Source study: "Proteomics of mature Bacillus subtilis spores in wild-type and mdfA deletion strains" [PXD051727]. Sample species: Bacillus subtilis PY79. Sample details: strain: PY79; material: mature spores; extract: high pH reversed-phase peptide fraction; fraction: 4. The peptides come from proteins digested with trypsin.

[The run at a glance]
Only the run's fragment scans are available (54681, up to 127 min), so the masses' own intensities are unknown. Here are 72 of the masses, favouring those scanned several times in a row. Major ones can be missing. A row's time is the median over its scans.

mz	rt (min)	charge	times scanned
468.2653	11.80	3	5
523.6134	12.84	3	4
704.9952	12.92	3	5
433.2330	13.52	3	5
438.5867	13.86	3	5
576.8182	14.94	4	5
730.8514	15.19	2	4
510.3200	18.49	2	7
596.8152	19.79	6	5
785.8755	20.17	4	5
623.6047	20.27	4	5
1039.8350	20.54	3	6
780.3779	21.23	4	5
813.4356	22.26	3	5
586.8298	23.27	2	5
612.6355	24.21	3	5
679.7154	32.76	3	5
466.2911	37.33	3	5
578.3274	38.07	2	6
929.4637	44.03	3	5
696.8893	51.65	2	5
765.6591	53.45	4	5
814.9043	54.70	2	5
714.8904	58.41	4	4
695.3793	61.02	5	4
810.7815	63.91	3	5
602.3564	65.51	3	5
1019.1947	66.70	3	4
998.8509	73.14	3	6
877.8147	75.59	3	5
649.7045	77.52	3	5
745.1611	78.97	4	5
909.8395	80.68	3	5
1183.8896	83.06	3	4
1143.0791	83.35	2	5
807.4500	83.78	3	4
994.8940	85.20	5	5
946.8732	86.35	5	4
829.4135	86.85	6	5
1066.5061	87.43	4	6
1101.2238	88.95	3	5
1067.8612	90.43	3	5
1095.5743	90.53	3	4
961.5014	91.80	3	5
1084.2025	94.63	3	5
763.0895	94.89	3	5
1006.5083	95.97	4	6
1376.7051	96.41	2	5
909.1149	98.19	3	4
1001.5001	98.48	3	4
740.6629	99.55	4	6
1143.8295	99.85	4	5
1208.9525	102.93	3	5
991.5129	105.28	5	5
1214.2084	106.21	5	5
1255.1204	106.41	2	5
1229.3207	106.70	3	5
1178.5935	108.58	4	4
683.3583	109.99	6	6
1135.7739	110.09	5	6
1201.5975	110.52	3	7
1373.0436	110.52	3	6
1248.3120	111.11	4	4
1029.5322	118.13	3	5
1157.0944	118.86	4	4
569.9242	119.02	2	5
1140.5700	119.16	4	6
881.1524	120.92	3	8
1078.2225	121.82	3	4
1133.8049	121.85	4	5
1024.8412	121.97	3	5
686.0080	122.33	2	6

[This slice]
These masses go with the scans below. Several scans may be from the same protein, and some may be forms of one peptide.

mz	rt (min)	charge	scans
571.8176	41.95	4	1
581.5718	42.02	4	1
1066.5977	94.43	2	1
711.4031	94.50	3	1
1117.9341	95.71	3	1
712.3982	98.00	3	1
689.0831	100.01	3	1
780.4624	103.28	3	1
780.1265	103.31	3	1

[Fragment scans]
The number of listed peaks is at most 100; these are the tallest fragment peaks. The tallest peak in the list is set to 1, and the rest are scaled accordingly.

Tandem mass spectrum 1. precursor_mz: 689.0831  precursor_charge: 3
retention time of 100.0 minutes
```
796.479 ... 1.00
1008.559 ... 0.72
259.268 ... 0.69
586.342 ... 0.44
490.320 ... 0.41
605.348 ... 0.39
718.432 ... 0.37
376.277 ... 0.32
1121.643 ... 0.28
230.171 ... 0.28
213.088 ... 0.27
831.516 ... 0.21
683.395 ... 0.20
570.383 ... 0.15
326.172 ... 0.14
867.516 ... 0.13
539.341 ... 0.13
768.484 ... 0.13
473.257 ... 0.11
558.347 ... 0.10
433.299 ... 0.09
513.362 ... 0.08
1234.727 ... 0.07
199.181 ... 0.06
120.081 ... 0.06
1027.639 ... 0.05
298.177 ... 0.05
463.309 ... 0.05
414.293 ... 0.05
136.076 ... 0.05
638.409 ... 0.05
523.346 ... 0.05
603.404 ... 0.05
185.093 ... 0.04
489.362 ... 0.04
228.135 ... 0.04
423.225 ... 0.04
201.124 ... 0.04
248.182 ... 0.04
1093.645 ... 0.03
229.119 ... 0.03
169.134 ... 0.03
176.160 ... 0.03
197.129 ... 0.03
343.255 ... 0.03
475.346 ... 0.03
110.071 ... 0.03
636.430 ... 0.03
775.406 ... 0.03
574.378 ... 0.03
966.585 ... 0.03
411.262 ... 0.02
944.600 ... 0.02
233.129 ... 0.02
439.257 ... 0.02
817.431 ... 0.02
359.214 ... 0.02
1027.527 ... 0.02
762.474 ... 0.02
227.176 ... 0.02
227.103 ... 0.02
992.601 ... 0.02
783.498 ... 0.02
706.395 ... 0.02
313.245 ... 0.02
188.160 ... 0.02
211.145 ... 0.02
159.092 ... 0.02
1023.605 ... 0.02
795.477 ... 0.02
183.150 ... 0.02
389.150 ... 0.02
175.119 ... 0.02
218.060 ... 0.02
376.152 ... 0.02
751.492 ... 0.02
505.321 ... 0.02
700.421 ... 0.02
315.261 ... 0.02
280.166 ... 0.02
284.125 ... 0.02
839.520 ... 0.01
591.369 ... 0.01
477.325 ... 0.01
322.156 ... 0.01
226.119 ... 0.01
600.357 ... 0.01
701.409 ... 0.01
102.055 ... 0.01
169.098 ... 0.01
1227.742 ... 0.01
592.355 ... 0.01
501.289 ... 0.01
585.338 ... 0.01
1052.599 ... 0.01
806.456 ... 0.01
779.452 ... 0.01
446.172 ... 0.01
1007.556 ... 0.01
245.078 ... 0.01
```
Likeliest peptide: (+229.16)-ENLPLPDLIIIDGGK(+229.16) - 99%
Protein: UvrABC system protein C (uvrC, P14951)
Fragment annotation: y1 at 376.277 | y2 at 433.299 | y3 at 490.320 | y4 at 605.348 | y5 at 718.432 | y6 at 831.516 | y7 at 944.600 | b1 at 359.214 | b2 at 473.257 | b3 at 586.342 | b4 at 683.395 | b5 at 796.479 | b7 at 1008.559 | b8 at 1121.643 | b9 at 1234.727 | y5-18 at 700.421 | y5-17 at 701.409 | b5-17 at 779.452 | a3 at 558.347 | a5 at 768.484 | a8 at 1093.645 | LP-28 internal at 183.150 | PD-28 internal at 185.093 | LI-28 internal at 199.181 | DL-28 internal at 201.124 | LP internal at 211.145 | PD internal at 213.088 | LI internal at 227.176 | NL internal at 228.135 | DL internal at 229.119 | LPD internal at 326.172 | PLPD internal at 423.225 | LPDL internal at 439.257 | imm E at 102.055 | whole tag at 230.171

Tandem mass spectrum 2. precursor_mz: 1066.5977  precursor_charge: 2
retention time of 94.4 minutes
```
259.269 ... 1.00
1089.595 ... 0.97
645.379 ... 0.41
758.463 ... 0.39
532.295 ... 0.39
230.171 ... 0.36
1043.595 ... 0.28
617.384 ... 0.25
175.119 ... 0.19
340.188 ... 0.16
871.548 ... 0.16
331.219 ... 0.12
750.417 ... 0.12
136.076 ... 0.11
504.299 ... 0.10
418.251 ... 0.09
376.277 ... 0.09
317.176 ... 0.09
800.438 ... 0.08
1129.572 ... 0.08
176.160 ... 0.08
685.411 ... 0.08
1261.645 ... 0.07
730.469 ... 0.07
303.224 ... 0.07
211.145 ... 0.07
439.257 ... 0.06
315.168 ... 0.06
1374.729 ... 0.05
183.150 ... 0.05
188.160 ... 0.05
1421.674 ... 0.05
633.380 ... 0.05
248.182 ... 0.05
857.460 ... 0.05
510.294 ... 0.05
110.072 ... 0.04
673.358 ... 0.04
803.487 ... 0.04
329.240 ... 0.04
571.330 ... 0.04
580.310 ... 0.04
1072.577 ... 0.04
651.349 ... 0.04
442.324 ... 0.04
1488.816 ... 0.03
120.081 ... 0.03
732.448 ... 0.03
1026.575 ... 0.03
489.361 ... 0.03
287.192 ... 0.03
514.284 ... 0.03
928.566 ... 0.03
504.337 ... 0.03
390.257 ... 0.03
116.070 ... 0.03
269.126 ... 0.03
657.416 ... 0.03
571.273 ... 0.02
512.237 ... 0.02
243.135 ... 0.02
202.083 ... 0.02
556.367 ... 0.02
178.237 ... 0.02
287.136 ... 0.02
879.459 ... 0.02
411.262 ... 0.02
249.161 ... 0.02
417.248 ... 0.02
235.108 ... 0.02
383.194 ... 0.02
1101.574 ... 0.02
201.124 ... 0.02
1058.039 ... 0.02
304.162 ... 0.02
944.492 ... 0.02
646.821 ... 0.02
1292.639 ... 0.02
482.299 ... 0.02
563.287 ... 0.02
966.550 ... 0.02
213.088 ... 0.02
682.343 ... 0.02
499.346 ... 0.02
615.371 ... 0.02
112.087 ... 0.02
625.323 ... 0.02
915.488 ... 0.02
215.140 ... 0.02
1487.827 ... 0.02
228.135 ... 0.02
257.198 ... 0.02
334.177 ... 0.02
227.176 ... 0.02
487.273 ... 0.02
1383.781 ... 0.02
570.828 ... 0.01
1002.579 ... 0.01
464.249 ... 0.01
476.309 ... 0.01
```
Likeliest peptide: (+229.16)-TSNLLIGDPLEVAYLER - 99%
Protein: UvrABC system protein C (uvrC, P14951)
Fragment annotation: y1 at 175.119 | y2 at 304.162 | y3 at 417.248 | y4 at 580.310 | y5 at 651.349 | y6 at 750.417 | y7 at 879.459 | y9 at 1089.595 | y11 at 1261.645 | y12 at 1374.729 | y13 at 1487.827 | b1 at 331.219 | b2 at 418.251 | b3 at 532.295 | b4 at 645.379 | b5 at 758.463 | b6 at 871.548 | b7 at 928.566 | b8 at 1043.595 | y2-17 at 287.136 | y4-17 at 563.287 | y9-17 at 1072.577 | b3-18 at 514.284 | b8-17 at 1026.575 | a1 at 303.224 | a2 at 390.257 | a3 at 504.299 | a4 at 617.384 | a5 at 730.469 | PL-28 internal at 183.150 | SN internal at 202.083 | PL internal at 211.145 | DP internal at 213.088 | LE-28 internal at 215.140 | LL internal at 227.176 | NL internal at 228.135 | AY internal at 235.108 | LE internal at 243.135 | SNL internal at 315.168 | VAY internal at 334.177 | PLE internal at 340.188 | IGDP internal at 383.194 | PLEV internal at 439.257 | PLEVA internal at 510.294 | PLEVAY internal at 673.358 | imm R-17 at 112.087 | imm Y at 136.076 | whole tag at 230.171

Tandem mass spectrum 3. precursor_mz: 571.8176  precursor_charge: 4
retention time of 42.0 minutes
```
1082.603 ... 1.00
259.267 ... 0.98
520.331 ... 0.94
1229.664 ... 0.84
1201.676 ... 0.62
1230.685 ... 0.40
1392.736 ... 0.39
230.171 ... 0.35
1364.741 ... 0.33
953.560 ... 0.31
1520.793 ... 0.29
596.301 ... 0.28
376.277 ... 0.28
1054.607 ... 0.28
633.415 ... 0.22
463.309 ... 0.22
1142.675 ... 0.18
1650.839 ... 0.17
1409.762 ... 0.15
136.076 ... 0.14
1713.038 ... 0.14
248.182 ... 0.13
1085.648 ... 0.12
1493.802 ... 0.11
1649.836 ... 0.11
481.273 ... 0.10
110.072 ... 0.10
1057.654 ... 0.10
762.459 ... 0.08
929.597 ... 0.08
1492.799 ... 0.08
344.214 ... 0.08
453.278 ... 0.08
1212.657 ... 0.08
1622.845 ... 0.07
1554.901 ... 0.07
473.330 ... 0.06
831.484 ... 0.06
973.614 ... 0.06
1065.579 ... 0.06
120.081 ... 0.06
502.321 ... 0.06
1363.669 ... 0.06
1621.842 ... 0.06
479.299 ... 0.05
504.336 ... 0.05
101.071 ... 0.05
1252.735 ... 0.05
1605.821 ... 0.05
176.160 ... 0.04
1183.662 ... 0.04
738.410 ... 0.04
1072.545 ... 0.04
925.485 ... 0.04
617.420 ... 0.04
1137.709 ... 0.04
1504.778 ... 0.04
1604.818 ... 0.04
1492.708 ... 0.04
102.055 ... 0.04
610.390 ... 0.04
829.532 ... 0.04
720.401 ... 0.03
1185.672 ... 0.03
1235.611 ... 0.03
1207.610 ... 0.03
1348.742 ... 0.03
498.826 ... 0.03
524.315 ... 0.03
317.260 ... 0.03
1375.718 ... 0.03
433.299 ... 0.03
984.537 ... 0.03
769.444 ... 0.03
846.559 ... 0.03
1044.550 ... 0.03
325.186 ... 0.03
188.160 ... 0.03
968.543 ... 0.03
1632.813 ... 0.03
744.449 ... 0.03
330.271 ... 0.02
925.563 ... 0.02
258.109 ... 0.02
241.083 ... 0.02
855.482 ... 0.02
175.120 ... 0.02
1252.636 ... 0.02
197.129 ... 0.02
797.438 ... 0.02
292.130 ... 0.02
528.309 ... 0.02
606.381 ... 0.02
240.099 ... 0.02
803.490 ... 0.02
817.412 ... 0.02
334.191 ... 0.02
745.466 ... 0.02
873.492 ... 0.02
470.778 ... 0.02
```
Likeliest peptide: (+229.16)-NHDK(+229.16)EFYQEIGSK(+229.16) isolated at M+2 - 99%
Protein: Glucose starvation-inducible protein B (gsiB, P26907)
Fragment annotation: y1 at 376.277 | y2 at 463.309 | y3 at 520.331 | y4 at 633.415 | y5 at 762.459 | b1 at 344.214 | b2 at 481.273 | b3 at 596.301 | b4 at 953.560 | b5 at 1082.603 | b6 at 1229.664 | b7 at 1392.736 | b8 at 1520.793 | b9 at 1649.836 | y3-18 at 502.321 | y5-18 at 744.449 | y6-17 at 873.492 | b5-17 at 1065.579 | b7-17 at 1375.718 | b9-17 at 1632.813 | a2 at 453.278 | a4 at 925.563 | a5 at 1054.607 | a6 at 1201.676 | a7 at 1364.741 | a8 at 1492.799 | a9 at 1621.842 | QE-18 internal at 240.099 | QE internal at 258.109 | YQ internal at 292.130 | K(+229.16)EFY internal at 797.438 | imm Q at 101.071 | imm E at 102.055 | imm H at 110.072 | imm F at 120.081 | imm Y at 136.076 | whole tag at 230.171 | a8+i at 1493.802 | a9+i at 1622.845 | b9+i at 1650.839

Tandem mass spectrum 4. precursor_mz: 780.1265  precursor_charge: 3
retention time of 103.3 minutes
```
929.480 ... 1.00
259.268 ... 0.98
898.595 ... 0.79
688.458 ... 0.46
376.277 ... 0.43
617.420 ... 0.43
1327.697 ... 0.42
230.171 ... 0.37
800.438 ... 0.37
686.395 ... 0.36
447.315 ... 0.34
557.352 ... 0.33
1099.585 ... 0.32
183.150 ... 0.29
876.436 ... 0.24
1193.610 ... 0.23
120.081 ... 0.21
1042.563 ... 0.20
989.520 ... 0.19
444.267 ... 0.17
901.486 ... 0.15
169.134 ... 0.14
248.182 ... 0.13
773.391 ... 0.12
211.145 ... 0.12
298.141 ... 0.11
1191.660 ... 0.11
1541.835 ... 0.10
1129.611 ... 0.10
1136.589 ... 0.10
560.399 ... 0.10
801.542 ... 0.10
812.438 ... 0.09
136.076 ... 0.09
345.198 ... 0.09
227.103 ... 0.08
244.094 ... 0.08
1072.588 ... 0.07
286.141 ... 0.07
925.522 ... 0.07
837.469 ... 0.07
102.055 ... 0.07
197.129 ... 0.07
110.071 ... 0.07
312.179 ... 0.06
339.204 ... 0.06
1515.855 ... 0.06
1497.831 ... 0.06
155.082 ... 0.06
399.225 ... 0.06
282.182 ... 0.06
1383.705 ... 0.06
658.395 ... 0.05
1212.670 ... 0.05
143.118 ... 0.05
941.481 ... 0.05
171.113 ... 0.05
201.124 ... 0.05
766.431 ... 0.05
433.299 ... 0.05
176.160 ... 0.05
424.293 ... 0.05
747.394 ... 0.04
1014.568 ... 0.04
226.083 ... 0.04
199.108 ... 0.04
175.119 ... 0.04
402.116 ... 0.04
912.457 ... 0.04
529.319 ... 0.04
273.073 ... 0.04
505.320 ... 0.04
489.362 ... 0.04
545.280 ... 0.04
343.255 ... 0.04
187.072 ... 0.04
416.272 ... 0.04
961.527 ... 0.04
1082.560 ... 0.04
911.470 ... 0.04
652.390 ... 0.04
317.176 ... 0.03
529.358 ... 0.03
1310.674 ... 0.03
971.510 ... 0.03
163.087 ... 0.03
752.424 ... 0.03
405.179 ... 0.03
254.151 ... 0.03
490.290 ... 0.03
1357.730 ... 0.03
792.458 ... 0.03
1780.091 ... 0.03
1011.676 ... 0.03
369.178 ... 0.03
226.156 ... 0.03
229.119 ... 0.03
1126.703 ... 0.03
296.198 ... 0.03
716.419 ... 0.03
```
Likeliest peptide: (+229.16)-DVIENELGLDIPIAGLAK(+229.16) - 99%
Protein: UvrABC system protein C (uvrC, P14951)
Fragment annotation: y1 at 376.277 | y2 at 447.315 | y3 at 560.399 | y4 at 617.420 | y5 at 688.458 | y6 at 801.542 | y7 at 898.595 | y8 at 1011.676 | y9 at 1126.703 | b1 at 345.198 | b2 at 444.267 | b3 at 557.352 | b4 at 686.395 | b5 at 800.438 | b6 at 929.480 | b7 at 1042.563 | b8 at 1099.585 | b9 at 1212.670 | b10 at 1327.697 | b6-18 at 911.470 | b6-17 at 912.457 | b8-17 at 1082.560 | b10-17 at 1310.674 | a2 at 416.272 | a3 at 529.358 | a4 at 658.395 | a6 at 901.486 | a7 at 1014.568 | LG-28 internal at 143.118 | LG internal at 171.113 | IP-28 internal at 183.150 | LD-28 internal at 201.124 | IP internal at 211.145 | EN-18 internal at 226.083 | LD internal at 229.119 | EN internal at 244.094 | PIA internal at 282.182 | GLD internal at 286.141 | PIAG internal at 339.204 | LGLD internal at 399.225 | imm E at 102.055 | whole tag at 230.171

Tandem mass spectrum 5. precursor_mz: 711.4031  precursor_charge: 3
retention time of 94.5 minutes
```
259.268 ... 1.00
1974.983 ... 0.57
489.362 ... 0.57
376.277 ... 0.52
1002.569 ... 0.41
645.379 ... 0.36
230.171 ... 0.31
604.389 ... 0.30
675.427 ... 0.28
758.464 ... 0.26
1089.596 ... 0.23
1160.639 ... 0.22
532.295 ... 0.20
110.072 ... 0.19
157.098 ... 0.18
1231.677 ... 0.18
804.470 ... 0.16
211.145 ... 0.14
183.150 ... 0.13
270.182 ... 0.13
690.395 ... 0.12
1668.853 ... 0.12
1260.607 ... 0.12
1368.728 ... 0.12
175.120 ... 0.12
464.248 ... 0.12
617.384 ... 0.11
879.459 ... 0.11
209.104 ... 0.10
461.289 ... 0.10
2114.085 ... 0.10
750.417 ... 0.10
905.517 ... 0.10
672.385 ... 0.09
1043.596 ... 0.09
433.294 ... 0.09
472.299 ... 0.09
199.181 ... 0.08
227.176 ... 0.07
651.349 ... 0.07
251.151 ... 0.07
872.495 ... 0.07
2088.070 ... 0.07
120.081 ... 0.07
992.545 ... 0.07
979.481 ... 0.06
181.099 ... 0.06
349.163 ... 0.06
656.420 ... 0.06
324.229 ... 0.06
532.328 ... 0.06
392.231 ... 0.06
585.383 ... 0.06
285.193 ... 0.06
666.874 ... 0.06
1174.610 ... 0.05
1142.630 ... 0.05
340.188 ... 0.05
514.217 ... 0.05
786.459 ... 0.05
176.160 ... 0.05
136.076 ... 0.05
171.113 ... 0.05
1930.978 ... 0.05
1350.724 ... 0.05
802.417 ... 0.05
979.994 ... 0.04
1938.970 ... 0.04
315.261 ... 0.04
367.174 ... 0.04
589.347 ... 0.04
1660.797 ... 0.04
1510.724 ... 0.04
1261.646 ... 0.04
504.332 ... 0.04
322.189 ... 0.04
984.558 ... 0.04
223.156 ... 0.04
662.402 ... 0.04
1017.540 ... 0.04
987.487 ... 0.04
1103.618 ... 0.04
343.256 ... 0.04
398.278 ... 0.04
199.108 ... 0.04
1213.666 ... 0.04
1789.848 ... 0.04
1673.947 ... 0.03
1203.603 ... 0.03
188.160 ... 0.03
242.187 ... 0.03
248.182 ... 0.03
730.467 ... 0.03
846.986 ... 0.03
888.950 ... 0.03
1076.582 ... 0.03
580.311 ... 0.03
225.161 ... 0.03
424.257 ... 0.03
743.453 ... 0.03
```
Same neutral mass as scan 2, at another charge and at about the same time. The peaks in common include scan 2's b8, y1, y4, y5, y6, y7, y9 and y11.
Likeliest peptide: (+229.16)-TSNLLIGDPLEVAYLER - 90%
Protein: UvrABC system protein C (uvrC, P14951)
Fragment annotation: y1 at 175.120 | y4 at 580.311 | y5 at 651.349 | y6 at 750.417 | y7 at 879.459 | y8 at 992.545 | y9 at 1089.596 | y11 at 1261.646 | b3 at 532.295 | b4 at 645.379 | b5 at 758.464 | b8 at 1043.596 | a4 at 617.384 | a5 at 730.467 | imm Y at 136.076 | whole tag at 230.171

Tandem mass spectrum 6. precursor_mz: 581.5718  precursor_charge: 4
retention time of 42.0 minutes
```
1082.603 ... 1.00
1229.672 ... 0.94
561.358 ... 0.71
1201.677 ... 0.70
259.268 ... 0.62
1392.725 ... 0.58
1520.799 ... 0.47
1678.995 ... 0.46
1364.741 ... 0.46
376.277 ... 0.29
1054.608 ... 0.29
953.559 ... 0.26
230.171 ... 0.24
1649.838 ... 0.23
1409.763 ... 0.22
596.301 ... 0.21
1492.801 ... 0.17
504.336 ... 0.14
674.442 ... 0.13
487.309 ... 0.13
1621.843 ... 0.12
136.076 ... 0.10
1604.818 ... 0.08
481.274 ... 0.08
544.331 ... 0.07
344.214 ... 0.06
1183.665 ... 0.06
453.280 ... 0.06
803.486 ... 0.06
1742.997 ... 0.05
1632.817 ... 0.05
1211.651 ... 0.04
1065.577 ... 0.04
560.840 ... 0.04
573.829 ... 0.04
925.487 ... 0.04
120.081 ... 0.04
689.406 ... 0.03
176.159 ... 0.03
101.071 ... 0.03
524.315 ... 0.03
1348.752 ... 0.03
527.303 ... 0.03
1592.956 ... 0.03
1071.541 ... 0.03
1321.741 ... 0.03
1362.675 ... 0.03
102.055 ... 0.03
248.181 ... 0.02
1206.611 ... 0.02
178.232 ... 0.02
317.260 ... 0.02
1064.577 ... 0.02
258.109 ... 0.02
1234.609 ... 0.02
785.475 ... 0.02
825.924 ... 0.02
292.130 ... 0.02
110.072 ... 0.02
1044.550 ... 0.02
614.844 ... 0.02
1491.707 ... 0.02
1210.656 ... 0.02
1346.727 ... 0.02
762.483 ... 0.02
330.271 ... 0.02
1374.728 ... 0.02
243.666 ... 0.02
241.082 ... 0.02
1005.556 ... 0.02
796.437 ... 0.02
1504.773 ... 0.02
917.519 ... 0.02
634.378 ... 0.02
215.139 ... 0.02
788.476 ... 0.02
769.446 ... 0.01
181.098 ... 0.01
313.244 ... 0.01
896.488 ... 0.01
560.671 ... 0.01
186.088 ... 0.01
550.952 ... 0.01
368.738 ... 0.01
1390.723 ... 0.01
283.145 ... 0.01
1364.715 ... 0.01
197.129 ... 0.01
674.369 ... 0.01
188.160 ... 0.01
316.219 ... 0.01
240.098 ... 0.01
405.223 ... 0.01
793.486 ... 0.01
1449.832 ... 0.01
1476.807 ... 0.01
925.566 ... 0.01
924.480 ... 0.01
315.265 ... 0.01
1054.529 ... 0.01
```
Likeliest peptide: (+229.16)-NHDK(+229.16)EFYQEIGQK(+229.16) - 99%
Protein: Glucose starvation-inducible protein B (gsiB, P26907)
Fragment annotation: y1 at 376.277 | y2 at 504.336 | y3 at 561.358 | y4 at 674.442 | y5 at 803.486 | b1 at 344.214 | b2 at 481.274 | b3 at 596.301 | b4 at 953.559 | b5 at 1082.603 | b6 at 1229.672 | b7 at 1392.725 | b8 at 1520.799 | b9 at 1649.838 | y2-17 at 487.309 | y3-17 at 544.331 | y5-18 at 785.475 | b5-17 at 1065.577 | b6-18 at 1211.651 | b7-18 at 1374.728 | b9-17 at 1632.817 | a1 at 316.219 | a2 at 453.280 | a4 at 925.566 | a5 at 1054.608 | a6 at 1201.677 | a7 at 1364.741 | a8 at 1492.801 | a9 at 1621.843 | GQ internal at 186.088 | QE-18 internal at 240.098 | QE internal at 258.109 | YQ internal at 292.130 | K(+229.16)EF internal at 634.378 | imm Q at 101.071 | imm E at 102.055 | imm H at 110.072 | imm F at 120.081 | imm Y at 136.076 | whole tag at 230.171

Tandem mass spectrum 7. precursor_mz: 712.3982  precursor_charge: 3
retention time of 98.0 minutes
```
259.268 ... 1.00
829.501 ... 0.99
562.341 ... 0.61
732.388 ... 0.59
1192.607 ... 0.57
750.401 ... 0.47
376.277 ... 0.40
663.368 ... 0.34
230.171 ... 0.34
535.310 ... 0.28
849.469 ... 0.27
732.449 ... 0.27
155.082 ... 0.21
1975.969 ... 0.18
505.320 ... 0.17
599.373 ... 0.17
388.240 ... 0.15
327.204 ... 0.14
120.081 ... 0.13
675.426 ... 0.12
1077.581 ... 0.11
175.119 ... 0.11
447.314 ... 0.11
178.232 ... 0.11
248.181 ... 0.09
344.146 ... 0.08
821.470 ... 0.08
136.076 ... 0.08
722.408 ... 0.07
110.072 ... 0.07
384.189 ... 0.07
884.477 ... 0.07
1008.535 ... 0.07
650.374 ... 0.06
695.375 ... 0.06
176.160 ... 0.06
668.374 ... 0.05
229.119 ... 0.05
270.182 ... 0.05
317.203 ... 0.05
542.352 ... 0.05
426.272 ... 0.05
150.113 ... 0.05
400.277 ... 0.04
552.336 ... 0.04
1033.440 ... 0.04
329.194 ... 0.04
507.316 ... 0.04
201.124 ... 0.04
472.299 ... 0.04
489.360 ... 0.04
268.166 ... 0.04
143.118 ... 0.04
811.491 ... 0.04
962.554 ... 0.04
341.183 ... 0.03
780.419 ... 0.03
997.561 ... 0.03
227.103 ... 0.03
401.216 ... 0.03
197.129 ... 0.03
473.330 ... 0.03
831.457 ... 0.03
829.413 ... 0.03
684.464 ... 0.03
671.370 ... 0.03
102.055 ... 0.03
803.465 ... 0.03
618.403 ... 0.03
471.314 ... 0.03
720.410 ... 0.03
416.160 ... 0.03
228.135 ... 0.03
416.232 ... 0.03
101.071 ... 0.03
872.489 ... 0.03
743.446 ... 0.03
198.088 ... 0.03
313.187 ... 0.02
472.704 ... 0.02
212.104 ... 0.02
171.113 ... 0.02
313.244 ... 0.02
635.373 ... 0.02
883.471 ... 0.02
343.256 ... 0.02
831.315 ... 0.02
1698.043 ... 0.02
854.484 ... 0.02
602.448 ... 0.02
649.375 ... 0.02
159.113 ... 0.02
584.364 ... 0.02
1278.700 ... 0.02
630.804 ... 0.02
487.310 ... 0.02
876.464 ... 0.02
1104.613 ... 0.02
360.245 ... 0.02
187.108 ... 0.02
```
Likeliest peptide: (+229.16)-SAFQSVLDDIPGIGEK(+229.16) isolated at M+1 - 99%
Protein: UvrABC system protein C (uvrC, P14951)
Fragment annotation: y1 at 376.277 | y2 at 505.320 | y3 at 562.341 | y4 at 675.426 | y5 at 732.449 | y6 at 829.501 | b1 at 317.203 | b2 at 388.240 | b3 at 535.310 | b4 at 663.368 | b5 at 750.401 | b6 at 849.469 | b7 at 962.554 | b8 at 1077.581 | b9 at 1192.607 | y2-18 at 487.310 | y6-18 at 811.491 | b5-18 at 732.388 | b6-18 at 831.457 | a2 at 360.245 | a3 at 507.316 | a4 at 635.373 | a5 at 722.408 | a6 at 821.470 | GI-28 internal at 143.118 | PG internal at 155.082 | SV-28 internal at 159.113 | GI internal at 171.113 | SV internal at 187.108 | LD-28 internal at 201.124 | GIG internal at 228.135 | LD internal at 229.119 | IPG internal at 268.166 | LDD internal at 344.146 | imm Q at 101.071 | imm E at 102.055 | imm F at 120.081 | whole tag at 230.171

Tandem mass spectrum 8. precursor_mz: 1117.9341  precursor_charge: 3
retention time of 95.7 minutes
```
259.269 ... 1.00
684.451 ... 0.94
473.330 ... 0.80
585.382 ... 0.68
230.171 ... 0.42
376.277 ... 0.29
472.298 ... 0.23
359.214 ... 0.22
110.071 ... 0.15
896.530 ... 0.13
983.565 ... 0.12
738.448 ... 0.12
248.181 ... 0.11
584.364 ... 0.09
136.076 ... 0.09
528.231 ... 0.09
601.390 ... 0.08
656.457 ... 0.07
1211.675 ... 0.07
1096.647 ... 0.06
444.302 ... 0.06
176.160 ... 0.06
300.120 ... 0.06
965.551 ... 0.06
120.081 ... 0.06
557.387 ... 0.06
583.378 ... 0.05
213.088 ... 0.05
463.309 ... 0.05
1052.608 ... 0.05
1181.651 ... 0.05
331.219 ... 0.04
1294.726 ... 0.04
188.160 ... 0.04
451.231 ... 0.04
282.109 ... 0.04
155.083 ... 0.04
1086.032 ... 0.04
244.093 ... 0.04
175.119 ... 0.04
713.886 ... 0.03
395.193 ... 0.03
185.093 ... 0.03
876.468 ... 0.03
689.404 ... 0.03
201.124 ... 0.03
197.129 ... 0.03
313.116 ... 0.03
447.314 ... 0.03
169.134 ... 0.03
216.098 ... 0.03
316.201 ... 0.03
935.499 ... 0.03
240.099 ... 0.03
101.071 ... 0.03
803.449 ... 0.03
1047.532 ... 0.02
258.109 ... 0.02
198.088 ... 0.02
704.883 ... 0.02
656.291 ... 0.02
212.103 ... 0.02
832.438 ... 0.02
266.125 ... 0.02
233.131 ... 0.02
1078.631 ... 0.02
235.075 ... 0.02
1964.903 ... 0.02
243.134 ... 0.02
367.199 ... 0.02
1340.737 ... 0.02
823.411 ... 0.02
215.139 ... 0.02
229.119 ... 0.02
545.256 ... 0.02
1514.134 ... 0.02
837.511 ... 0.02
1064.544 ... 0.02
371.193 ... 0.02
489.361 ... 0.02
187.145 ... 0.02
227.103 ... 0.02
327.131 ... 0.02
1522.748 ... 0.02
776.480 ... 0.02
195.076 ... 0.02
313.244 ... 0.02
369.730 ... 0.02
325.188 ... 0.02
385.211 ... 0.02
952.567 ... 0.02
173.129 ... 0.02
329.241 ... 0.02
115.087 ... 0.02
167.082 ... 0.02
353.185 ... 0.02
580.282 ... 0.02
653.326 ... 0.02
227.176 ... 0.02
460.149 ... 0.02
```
Likeliest peptide: (+229.16)-EILVPDSIDQSM(+15.99)IEQLLETNVHQPK(+229.16) isolated at M+1 - 90% / (+229.16)-EILVPDSIDQSM(+15.99)IEQ(+0.98)LLETNVHQPK(+229.16) - 5%
A deamidated peptide is hard to tell from a heavier isotope of the unmodified one.
Protein: UvrABC system protein C (uvrC, P14951)
Fragment annotation under the best match: y1 at 376.277 | y2 at 473.330 | y3 at 601.390 | y4 at 738.448 | y4^2 at 369.730 | y5 at 837.511 | y7 at 1052.608 | y8 at 1181.651 | y9 at 1294.726 | b1 at 359.214 | b2 at 472.298 | b3 at 585.382 | b4 at 684.451 | b6 at 896.530 | b7 at 983.565 | b8 at 1096.647 | b9 at 1211.675 | y3-18 at 583.378 | y3-17 at 584.364 | b7-18 at 965.551 | b8-18 at 1078.631 | a1 at 331.219 | a2 at 444.302 | a3 at 557.387 | a4 at 656.457 | VP-28 internal at 169.134 | SI-28 internal at 173.129 | PD-28 internal at 185.093 | VP internal at 197.129 | QS-18 internal at 198.088 | SI internal at 201.124 | PD internal at 213.088 | IE-28 internal at 215.139 | QS internal at 216.098 | IL internal at 227.176 | ID internal at 229.119 | SM(+15.99) internal at 235.075 | EQ-18 internal at 240.099 | IE internal at 243.134 | DQ internal at 244.093 | EQ internal at 258.109 | HQ internal at 266.125 | PDS-18 internal at 282.109 | PDS internal at 300.120 | IEQ-18 internal at 353.185 | IEQ internal at 371.193 | PDSID internal at 528.231 | PDSIDQ internal at 656.291 | imm Q at 101.071 | imm H at 110.071 | whole tag at 230.171

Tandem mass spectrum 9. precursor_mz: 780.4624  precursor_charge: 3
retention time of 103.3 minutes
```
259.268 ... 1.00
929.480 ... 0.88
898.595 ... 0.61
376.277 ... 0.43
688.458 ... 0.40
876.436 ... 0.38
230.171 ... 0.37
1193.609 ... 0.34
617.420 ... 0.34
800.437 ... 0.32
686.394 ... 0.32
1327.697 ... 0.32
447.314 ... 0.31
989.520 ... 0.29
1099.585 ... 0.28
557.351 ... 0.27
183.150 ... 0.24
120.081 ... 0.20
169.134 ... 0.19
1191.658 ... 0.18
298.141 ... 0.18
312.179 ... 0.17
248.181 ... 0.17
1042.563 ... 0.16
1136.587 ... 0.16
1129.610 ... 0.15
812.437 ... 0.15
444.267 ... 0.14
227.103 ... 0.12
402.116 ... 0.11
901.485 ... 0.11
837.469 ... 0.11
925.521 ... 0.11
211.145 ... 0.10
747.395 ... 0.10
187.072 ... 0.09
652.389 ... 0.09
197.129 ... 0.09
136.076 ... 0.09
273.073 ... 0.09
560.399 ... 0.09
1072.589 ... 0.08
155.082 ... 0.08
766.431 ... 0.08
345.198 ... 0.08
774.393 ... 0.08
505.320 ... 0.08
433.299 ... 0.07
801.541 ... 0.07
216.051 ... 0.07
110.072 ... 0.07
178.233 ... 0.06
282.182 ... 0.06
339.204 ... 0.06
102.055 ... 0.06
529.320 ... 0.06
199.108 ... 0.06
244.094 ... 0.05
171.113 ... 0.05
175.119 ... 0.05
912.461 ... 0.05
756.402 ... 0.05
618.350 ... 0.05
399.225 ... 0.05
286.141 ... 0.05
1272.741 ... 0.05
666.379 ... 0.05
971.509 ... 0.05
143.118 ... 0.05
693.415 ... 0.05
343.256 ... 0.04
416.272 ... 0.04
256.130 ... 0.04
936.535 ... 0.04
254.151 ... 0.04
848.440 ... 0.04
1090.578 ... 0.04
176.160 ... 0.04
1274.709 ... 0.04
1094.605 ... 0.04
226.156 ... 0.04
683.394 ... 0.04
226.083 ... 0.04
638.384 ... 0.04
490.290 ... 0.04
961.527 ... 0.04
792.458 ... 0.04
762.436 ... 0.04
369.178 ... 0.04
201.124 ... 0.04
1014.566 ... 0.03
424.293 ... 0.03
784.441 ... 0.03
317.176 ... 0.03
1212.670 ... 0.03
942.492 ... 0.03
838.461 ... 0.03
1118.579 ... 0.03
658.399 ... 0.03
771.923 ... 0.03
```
Likeliest peptide: (+229.16)-DVIENELGLDIPIAGLAK(+229.16) isolated at M+1 - 99%
Protein: UvrABC system protein C (uvrC, P14951)
Fragment annotation: y1 at 376.277 | y2 at 447.314 | y3 at 560.399 | y4 at 617.420 | y5 at 688.458 | y6 at 801.541 | y7 at 898.595 | b1 at 345.198 | b2 at 444.267 | b3 at 557.351 | b4 at 686.394 | b5 at 800.437 | b6 at 929.480 | b7 at 1042.563 | b8 at 1099.585 | b9 at 1212.670 | b10 at 1327.697 | b6-17 at 912.461 | a2 at 416.272 | a4 at 658.399 | a6 at 901.485 | a7 at 1014.566 | PIA internal at 282.182 | GLD internal at 286.141 | PIAG internal at 339.204 | LGLD internal at 399.225 | imm E at 102.055 | whole tag at 230.171

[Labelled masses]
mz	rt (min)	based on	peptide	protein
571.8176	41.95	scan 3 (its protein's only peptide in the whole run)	(+229.16)-NHDK(+229.16)EFYQEIGSK(+229.16) isolated at M+2	gsiB (rests on one peptide)
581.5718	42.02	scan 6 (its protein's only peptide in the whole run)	(+229.16)-NHDK(+229.16)EFYQEIGQK(+229.16)	gsiB (rests on one peptide)
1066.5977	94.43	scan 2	(+229.16)-TSNLLIGDPLEVAYLER	uvrC
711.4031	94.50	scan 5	(+229.16)-TSNLLIGDPLEVAYLER	uvrC
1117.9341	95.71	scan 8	(+229.16)-EILVPDSIDQSM(+15.99)IEQLLETNVHQPK(+229.16) isolated at M+1	uvrC
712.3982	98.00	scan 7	(+229.16)-SAFQSVLDDIPGIGEK(+229.16) isolated at M+1	uvrC
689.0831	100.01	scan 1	(+229.16)-ENLPLPDLIIIDGGK(+229.16)	uvrC
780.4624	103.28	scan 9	(+229.16)-DVIENELGLDIPIAGLAK(+229.16) isolated at M+1	uvrC
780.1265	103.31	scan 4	(+229.16)-DVIENELGLDIPIAGLAK(+229.16)	uvrC

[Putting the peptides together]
- Scans 1, 2, 4, 5, 7, 8 and 9: 5 peptides of UvrABC system protein C (uvrC, P14951). These scans cover residues 305-329, 442-456, 464-481, 487-503 and 533-548 of its 590 residues.
- Scans 3 and 6: 2 peptides of Glucose starvation-inducible protein B (gsiB, P26907). These scans cover residues 23-35 and 103-115 of its 123 residues.